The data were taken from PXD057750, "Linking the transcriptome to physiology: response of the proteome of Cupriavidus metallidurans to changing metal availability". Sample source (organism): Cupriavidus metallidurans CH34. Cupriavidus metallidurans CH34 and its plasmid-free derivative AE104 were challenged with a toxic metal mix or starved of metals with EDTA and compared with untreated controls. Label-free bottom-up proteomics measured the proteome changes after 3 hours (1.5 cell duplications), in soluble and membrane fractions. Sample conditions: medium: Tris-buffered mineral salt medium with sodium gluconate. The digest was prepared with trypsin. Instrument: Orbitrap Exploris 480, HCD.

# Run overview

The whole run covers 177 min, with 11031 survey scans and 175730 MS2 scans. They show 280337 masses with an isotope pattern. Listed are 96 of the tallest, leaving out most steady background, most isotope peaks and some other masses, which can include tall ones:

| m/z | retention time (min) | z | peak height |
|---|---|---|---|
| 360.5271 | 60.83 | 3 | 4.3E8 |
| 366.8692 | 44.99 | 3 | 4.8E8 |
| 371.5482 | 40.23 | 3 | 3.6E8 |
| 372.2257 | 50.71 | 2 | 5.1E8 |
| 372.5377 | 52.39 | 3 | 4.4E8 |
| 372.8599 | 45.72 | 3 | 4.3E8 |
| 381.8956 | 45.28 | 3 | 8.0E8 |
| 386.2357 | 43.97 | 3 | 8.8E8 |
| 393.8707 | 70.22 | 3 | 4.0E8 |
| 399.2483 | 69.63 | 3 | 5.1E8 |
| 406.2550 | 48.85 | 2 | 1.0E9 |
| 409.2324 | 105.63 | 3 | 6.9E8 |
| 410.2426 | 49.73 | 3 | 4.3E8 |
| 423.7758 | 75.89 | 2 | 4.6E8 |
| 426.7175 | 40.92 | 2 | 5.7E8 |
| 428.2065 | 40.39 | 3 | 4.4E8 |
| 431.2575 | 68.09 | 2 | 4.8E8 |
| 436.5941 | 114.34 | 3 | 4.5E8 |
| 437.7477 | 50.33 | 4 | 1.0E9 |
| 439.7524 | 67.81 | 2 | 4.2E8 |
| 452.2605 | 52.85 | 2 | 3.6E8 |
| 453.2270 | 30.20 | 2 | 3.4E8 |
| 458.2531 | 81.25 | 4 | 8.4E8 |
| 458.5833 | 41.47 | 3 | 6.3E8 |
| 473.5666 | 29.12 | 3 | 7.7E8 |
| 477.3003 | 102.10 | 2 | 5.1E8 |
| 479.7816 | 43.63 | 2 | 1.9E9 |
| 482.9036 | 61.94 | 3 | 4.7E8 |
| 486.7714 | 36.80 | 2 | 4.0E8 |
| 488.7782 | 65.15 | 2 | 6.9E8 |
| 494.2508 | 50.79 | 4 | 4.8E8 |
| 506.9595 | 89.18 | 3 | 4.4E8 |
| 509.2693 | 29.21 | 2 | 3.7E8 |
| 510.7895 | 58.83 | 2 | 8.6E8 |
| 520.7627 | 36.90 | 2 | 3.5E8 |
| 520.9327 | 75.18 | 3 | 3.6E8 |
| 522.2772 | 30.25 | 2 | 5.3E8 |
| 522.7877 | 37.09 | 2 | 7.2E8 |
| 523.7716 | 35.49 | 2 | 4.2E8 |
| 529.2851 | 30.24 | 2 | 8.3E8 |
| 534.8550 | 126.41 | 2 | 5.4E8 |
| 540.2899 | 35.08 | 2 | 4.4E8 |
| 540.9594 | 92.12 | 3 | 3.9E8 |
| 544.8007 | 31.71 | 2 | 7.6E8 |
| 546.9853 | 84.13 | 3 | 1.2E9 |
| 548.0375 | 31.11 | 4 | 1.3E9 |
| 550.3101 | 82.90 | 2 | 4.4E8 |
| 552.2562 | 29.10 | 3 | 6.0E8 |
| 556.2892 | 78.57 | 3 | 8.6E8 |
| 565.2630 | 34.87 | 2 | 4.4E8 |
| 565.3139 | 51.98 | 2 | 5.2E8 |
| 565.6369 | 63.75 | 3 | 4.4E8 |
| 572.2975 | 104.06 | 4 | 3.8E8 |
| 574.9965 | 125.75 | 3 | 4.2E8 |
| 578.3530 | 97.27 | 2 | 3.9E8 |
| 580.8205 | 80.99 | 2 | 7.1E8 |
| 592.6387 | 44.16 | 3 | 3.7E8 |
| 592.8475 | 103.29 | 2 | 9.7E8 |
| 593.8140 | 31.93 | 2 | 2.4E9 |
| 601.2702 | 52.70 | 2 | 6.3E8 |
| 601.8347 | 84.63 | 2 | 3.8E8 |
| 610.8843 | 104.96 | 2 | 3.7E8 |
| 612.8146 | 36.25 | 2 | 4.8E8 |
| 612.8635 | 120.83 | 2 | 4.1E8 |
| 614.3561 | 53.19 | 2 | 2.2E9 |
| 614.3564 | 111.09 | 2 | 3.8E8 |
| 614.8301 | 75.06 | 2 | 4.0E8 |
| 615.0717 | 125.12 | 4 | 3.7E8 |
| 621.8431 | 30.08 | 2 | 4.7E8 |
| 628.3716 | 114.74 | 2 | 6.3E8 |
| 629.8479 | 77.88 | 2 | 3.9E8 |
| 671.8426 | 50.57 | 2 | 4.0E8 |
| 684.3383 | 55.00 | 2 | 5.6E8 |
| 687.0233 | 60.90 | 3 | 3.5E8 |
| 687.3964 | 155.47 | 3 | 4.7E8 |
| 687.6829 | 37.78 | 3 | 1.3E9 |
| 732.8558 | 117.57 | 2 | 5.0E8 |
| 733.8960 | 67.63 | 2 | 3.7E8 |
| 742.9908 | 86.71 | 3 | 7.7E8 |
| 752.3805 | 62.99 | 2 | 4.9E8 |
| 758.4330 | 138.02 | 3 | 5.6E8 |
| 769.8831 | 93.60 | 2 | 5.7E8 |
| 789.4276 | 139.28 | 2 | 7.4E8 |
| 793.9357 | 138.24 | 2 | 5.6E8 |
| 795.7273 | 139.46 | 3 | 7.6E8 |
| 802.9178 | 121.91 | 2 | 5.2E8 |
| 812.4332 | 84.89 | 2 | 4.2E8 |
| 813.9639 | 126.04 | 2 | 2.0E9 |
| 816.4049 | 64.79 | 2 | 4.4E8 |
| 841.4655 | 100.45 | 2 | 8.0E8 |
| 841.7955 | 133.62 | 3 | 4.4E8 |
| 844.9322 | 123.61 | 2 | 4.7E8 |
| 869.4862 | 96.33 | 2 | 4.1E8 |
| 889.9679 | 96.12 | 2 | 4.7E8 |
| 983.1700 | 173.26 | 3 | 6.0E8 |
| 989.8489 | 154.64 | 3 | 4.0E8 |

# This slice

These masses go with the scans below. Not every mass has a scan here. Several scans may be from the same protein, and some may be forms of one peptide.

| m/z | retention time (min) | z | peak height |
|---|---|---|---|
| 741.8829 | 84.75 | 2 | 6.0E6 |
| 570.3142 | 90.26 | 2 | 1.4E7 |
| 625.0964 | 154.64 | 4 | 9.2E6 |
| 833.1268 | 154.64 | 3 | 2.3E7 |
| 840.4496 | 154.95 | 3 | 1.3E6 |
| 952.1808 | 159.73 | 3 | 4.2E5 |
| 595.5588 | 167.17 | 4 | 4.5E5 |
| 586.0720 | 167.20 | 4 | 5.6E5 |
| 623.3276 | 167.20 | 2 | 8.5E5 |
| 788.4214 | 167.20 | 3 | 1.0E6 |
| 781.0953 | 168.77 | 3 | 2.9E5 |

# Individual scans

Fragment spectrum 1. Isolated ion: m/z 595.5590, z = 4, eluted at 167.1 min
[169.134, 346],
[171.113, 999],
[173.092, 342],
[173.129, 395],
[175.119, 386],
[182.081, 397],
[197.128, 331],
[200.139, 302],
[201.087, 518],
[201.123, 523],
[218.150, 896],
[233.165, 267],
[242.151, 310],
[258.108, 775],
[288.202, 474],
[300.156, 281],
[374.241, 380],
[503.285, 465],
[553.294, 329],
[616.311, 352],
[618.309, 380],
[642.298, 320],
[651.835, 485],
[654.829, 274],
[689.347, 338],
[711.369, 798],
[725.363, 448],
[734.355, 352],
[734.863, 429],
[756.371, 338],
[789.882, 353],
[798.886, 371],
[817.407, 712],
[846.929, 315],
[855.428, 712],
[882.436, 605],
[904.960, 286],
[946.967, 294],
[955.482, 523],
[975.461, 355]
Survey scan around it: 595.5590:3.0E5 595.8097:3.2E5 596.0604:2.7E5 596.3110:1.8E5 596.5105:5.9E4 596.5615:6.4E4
What each peak is: -
What it could be: unknown

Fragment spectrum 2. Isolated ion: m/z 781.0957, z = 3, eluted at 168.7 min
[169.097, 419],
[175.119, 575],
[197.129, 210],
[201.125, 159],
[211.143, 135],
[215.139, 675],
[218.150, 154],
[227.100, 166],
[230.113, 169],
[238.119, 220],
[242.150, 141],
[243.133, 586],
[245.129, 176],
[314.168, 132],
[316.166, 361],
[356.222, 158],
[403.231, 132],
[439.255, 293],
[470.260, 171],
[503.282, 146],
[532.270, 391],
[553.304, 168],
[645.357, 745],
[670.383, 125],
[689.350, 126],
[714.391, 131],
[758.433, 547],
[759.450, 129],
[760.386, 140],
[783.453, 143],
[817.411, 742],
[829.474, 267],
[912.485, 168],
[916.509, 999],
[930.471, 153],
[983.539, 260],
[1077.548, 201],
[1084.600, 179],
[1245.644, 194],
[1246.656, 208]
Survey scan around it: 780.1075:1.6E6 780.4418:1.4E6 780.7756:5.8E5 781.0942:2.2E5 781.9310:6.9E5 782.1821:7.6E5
What each peak is:
201.125 → y2-NH3
218.150 → y2
242.150 → b3
314.168 → int. LEA
316.166 → int. PAF
470.260 → b5
503.282 → y5
553.304 → b6-H2O
670.383 → b7
689.350 → y7
760.386 → y8
783.453 → b8
817.411 → y9
912.485 → y10-H2O
930.471 → y10
983.539 → b10
1077.548 → y11
1245.644 → y13
1246.656 → y13 isotope
What it could be: {"LGAEVTVLEALPAFLGAADEGVAK": 0.99}

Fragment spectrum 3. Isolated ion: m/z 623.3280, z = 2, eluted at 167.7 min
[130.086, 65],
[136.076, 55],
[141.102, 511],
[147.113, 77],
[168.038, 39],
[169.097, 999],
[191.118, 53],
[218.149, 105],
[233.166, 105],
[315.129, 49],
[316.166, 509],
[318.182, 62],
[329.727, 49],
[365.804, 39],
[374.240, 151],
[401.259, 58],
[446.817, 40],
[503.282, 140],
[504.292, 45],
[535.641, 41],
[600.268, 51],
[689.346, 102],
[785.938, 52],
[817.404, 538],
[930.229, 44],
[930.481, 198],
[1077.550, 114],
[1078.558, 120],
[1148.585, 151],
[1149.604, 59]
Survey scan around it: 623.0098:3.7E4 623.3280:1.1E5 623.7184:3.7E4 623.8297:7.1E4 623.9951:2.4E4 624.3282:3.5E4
Against scan 2, this peptide measures about 1095.62 Da lighter. Shared peaks include that scan's y2, y5, y7, y9, y10 and y11.
What each peak is:
130.086 → y1-NH3
141.102 → a2
147.113 → y1
169.097 → b2
218.149 → y2
315.129 → int. GAAD
316.166 → b3
318.182 → int. FLG
374.240 → y4
503.282 → y5
689.346 → y7
817.404 → y9
930.481 → y10
1077.550 → y11
1078.558 → y11 isotope
1148.585 → y12
What it could be: {"PAFLGAADEGVAK": 0.99}

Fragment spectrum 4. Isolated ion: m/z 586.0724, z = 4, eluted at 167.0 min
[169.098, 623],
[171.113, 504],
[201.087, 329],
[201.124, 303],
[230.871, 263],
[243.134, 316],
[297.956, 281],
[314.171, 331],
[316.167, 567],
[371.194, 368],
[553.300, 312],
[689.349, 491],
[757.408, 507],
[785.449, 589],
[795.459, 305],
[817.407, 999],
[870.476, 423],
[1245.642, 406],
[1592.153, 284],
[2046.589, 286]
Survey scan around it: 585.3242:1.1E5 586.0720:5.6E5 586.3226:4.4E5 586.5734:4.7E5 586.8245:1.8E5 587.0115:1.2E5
The same neutral mass as scan 2, at another charge, but 2 min earlier. Shared peaks include scan 2's y7, y9 and y13.
What each peak is:
171.113 → b2
201.124 → y2-NH3
314.171 → int. LEA
316.167 → int. PAF
371.194 → b4
553.300 → b6-H2O
689.349 → y7
817.407 → y9
1245.642 → y13
What it could be: {"LGAEVTVLEALPAFLGAADEGVAK": 0.60, "none of these": 0.40}

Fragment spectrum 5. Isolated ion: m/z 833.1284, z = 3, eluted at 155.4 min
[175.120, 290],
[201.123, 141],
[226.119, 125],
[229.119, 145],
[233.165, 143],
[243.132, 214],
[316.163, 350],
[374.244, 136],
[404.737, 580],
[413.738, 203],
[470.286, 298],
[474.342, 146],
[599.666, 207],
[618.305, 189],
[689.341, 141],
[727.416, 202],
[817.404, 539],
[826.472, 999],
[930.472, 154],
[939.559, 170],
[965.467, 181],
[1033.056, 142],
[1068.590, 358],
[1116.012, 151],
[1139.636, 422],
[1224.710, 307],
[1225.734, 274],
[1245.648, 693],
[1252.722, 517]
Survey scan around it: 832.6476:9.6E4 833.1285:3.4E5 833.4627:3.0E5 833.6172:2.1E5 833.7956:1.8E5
Compared with scan 2, this peptide measures about 156.10 Da heavier. Shared peaks include scan 2's y7, y9, y10 and y13. Shifted by that mass: that scan's b7 to 826.472 (b8 here), b8 to 939.559 (b9 here), b10 to 1139.636 (b11 here), y2 to 374.244 (y4 here).
What each peak is:
201.123 → y2-NH3
229.119 → int. EV
243.132 → int. LE
316.163 → int. PAF
374.244 → y4
404.737 → b8-H2O^2
413.738 → b8^2
470.286 → b9^2
618.305 → y6
689.341 → y7
727.416 → b7
817.404 → y9
826.472 → b8
930.472 → y10
939.559 → b9
1068.590 → b10
1139.636 → b11
1245.648 → y13
1252.722 → b12
What it could be: {"RLGAEVTVLEALPAFLGAADEGVAK": 0.90}

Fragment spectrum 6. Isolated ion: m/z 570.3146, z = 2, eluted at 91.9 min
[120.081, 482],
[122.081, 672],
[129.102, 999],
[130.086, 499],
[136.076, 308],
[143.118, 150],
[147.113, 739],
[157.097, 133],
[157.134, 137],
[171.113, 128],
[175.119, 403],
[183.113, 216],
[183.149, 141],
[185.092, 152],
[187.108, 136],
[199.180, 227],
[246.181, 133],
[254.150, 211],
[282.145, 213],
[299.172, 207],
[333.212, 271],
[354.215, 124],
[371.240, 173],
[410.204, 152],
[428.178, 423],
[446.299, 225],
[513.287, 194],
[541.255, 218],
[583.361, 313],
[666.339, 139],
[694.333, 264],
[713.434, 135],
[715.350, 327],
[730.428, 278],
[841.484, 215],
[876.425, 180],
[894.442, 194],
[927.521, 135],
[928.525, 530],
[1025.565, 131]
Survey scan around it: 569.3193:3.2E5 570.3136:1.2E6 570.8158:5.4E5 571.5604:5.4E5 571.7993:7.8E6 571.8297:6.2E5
What each peak is:
120.081 → F immonium
129.102 → y1-H2O
130.086 → y1-NH3
147.113 → y1
246.181 → y2
254.150 → a3
282.145 → b3
299.172 → int. GLQ
333.212 → y3
410.204 → b4
446.299 → y4
583.361 → y5
666.339 → a6
694.333 → b6
730.428 → y6
876.425 → b8-H2O
894.442 → b8
What it could be: {"[Gln->pyro-Glu]-QGLQFHLSVK": 0.99}

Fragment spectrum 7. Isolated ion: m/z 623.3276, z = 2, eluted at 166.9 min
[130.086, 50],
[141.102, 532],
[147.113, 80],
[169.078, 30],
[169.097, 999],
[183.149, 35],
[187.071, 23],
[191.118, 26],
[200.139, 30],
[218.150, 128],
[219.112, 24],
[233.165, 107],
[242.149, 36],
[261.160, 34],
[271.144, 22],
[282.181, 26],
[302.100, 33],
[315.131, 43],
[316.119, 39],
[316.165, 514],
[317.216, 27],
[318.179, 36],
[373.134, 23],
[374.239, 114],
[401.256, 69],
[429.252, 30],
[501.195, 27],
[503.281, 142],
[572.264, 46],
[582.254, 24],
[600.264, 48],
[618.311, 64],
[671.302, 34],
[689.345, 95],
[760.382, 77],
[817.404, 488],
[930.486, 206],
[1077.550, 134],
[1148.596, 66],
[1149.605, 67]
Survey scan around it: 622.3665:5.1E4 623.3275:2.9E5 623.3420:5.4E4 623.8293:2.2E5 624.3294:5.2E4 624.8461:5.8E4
The same precursor as scan 3. Shared peaks include that scan's y2, y4, y5, y7, y9, y10, y11 and y12.
What each peak is:
130.086 → y1-NH3
141.102 → a2
147.113 → y1
169.097 → b2
187.071 → int. AD
191.118 → int. AF-CO
200.139 → y2-H2O
218.150 → y2
219.112 → int. AF
233.165 → int. FL-CO
242.149 → int. LGA
261.160 → int. FL
302.100 → int. DEG
315.131 → int. GAAD
316.165 → b3
317.216 → y3
318.179 → int. FLG
373.134 → int. ADEG
374.239 → y4
401.256 → a4
429.252 → b4
503.281 → y5
618.311 → y6
689.345 → y7
760.382 → y8
817.404 → y9
930.486 → y10
1077.550 → y11
1148.596 → y12
1149.605 → y12 isotope
What it could be: {"PAFLGAADEGVAK": 0.99}

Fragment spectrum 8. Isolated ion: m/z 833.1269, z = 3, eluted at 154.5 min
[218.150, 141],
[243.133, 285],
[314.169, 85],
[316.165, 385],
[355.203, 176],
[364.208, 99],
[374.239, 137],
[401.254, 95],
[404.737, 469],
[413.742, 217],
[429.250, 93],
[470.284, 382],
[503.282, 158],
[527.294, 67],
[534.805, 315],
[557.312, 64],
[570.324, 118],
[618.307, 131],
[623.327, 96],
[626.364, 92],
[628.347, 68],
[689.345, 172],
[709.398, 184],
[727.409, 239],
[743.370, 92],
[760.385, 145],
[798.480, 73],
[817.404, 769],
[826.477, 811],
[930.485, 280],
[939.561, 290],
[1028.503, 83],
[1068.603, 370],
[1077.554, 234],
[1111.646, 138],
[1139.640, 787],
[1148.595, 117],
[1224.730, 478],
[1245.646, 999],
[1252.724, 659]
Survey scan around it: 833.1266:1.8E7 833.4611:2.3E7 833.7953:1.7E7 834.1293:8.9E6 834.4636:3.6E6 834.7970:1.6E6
Same precursor as scan 5. Shared peaks include scan 5's b11, b12, y4, y6, y7, y9, y10 and y13.
What each peak is:
218.150 → y2
243.133 → int. LE
314.169 → int. LEA
316.165 → int. PAF
355.203 → b7-H2O^2
364.208 → b7^2
374.239 → y4
404.737 → b8-H2O^2
413.742 → b8^2
429.250 → int. LPAF
470.284 → b9^2
503.282 → y5
527.294 → b5
534.805 → b10^2
557.312 → int. PAFLGA
570.324 → b11^2
618.307 → y6
623.327 → y13^2
626.364 → b6
689.345 → y7
709.398 → b7-H2O
727.409 → b7
760.385 → y8
798.480 → a8
817.404 → y9
826.477 → b8
930.485 → y10
939.561 → b9
1068.603 → b10
1077.554 → y11
1111.646 → a11
1139.640 → b11
1148.595 → y12
1224.730 → a12
1245.646 → y13
1252.724 → b12
What it could be: {"RLGAEVTVLEALPAFLGAADEGVAK": 0.99}

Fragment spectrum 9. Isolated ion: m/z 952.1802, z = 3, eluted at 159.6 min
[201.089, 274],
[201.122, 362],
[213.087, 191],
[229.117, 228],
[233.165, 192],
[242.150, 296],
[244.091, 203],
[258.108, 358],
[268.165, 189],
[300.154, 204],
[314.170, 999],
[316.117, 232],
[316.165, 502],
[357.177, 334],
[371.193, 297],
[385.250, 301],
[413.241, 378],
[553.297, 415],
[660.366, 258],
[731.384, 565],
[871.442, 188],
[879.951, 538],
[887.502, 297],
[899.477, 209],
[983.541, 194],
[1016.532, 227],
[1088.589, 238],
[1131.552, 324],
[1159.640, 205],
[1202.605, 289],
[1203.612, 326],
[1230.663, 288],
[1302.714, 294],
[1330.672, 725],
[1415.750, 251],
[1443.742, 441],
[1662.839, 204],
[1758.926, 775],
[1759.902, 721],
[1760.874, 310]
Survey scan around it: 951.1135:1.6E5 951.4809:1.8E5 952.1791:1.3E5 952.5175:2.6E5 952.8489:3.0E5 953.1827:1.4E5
What each peak is:
242.150 → b3
258.108 → int. GAE
300.154 → int. AEV
314.170 → int. LEA
316.117 → int. ADE
316.165 → int. PAF
357.177 → int. GAEV
371.193 → b4
413.241 → int. VLEA
553.297 → b6-H2O
660.366 → y5
871.442 → y17-NH3^2
879.951 → y17^2
887.502 → y8
983.541 → b10
1016.532 → y9
1131.552 → y10
1202.605 → y11
1203.612 → y11 isotope
1330.672 → y13
1443.742 → y14
1758.926 → y17
What it could be: {"LGAEVTVLEALPAFLGAADEGVAK[Carbamidomethyl]EAQK": 0.35, "none of these": 0.65}

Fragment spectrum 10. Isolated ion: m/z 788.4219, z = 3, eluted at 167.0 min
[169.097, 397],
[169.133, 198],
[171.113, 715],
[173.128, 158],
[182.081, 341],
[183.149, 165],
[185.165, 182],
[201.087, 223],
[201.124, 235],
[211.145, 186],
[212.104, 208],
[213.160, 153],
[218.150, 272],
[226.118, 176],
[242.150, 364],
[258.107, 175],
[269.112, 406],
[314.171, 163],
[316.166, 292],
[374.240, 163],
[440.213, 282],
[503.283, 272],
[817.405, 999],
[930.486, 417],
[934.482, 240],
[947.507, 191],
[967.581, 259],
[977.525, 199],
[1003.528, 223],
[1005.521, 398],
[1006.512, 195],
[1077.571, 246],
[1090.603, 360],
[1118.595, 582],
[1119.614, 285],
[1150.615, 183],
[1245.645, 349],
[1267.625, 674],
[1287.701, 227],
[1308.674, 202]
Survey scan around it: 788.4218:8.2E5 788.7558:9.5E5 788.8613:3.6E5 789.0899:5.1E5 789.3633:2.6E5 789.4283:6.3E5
Relative to scan 2, the neutral mass is about 21.98 Da heavier. The peaks in common include that scan's b3, y2, y5, y9, y10 and y13. Moved by the same mass: that scan's b10 to 1005.521.
What each peak is:
169.097 → int. PA
171.113 → b2
183.149 → int. LP-CO
185.165 → int. VL-CO
201.087 → int. AE
201.124 → y2-NH3
211.145 → int. LP
213.160 → int. VL
218.150 → y2
242.150 → b3
258.107 → int. GAE
316.166 → int. PAF
374.240 → y4
503.283 → y5
817.405 → y9
930.486 → y10
934.482 → b9
947.507 → y19^2
977.525 → a10
1005.521 → b10
1245.645 → y13
What it could be: {"LGAEVTVLEALPAFLGAADEGVAK + a sodium ion in place of a proton (+21.982 Da) (site open)": 0.90}

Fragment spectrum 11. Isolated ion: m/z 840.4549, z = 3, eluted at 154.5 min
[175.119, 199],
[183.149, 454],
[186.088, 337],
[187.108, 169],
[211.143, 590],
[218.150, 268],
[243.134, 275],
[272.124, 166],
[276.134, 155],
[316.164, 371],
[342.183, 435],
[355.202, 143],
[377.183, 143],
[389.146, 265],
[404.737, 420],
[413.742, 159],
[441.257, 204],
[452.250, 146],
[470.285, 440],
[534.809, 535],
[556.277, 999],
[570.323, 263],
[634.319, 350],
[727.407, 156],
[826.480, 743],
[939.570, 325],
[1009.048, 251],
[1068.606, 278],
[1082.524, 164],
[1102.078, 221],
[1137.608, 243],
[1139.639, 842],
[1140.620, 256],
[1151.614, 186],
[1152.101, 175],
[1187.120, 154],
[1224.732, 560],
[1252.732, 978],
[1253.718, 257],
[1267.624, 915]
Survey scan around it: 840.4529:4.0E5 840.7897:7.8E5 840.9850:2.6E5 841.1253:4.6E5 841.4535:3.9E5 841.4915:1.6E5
What each peak is:
183.149 → int. LP-CO
211.143 → int. LP
218.150 → y2
243.134 → int. LE
316.164 → int. PAF
355.202 → b7-H2O^2
404.737 → b8-H2O^2
413.742 → b8^2
470.285 → b9^2
534.809 → b10^2
570.323 → b11^2
634.319 → y13^2
727.407 → b7
826.480 → b8
939.570 → b9
1009.048 → b20^2
1068.606 → b10
1082.524 → y11-NH3
1102.078 → b22^2
1139.639 → b11
1151.614 → b23^2
1187.120 → b24^2
1224.732 → a12
1252.732 → b12
1267.624 → y13
What it could be: {"RLGAEVTVLEALPAFLGAADEGVAK with a sodium ion in place of a proton (+21.982 Da) (unlocalised)": 0.40, "none of these": 0.60}

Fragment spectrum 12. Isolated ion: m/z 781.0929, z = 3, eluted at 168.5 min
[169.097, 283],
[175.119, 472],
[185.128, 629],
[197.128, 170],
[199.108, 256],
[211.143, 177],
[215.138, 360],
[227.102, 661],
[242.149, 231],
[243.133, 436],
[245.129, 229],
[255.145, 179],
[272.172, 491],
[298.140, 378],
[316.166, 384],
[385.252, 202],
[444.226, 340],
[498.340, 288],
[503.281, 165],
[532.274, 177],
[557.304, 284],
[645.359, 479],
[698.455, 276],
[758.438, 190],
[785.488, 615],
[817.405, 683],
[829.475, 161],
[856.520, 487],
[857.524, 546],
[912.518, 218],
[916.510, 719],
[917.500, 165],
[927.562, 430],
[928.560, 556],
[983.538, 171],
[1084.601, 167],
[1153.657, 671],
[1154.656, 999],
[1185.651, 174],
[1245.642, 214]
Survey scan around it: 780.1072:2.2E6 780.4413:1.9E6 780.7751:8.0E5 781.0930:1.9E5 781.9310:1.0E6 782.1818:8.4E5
The same precursor as scan 2 and at about the same time. Shared peaks include scan 2's b3, b10, y5, y9 and y13.
What each peak is:
242.149 → b3
503.281 → y5
817.405 → y9
983.538 → b10
1245.642 → y13
What it could be: {"LGAEVTVLEALPAFLGAADEGVAK": 0.90}
Looks chimeric with: LALPFAQLGLC[Carbamidomethyl]PEAASSLLLPR/3 at m/z 779.77, with y1 175.119, b2 185.128, y2 272.172, y3 385.252, y4 498.340, y6 698.455, y7 785.488, y8 856.520, y9 927.562, y11 1153.657

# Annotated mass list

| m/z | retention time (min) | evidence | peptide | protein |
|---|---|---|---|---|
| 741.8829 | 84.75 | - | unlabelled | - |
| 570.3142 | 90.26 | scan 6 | [Gln->pyro-Glu]-QGLQFHLSVK | odhL |
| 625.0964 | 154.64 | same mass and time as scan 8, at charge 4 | RLGAEVTVLEALPAFLGAADEGVAK | odhL |
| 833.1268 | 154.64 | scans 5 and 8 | RLGAEVTVLEALPAFLGAADEGVAK | odhL |
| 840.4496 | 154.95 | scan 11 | RLGAEVTVLEALPAFLGAADEGVAK with a sodium ion in place of a proton (+21.982 Da); the site is not settled (only a guess) | odhL, if the peptide is right |
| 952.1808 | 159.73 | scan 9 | LGAEVTVLEALPAFLGAADEGVAK[Carbamidomethyl]EAQK (only a guess) | odhL, if the peptide is right |
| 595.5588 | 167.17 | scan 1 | unlabelled | - |
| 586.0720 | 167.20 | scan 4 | LGAEVTVLEALPAFLGAADEGVAK (uncertain) | odhL, if the peptide is right |
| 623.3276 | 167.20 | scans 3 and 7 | PAFLGAADEGVAK | odhL |
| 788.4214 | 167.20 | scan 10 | LGAEVTVLEALPAFLGAADEGVAK and a sodium ion in place of a proton (+21.982 Da), position not fixed by the fragments | odhL |
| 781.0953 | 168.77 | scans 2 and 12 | LGAEVTVLEALPAFLGAADEGVAK | odhL |

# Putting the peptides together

- Scans 2, 3, 5, 6, 7, 8, 10 and 12: 4 peptides of Dihydrolipoyl dehydrogenase (odhL, Q1LLP9). These scans cover residues 203-227 and 236-245 of its 474 residues. Scans 4, 9 and 11 may belong here too.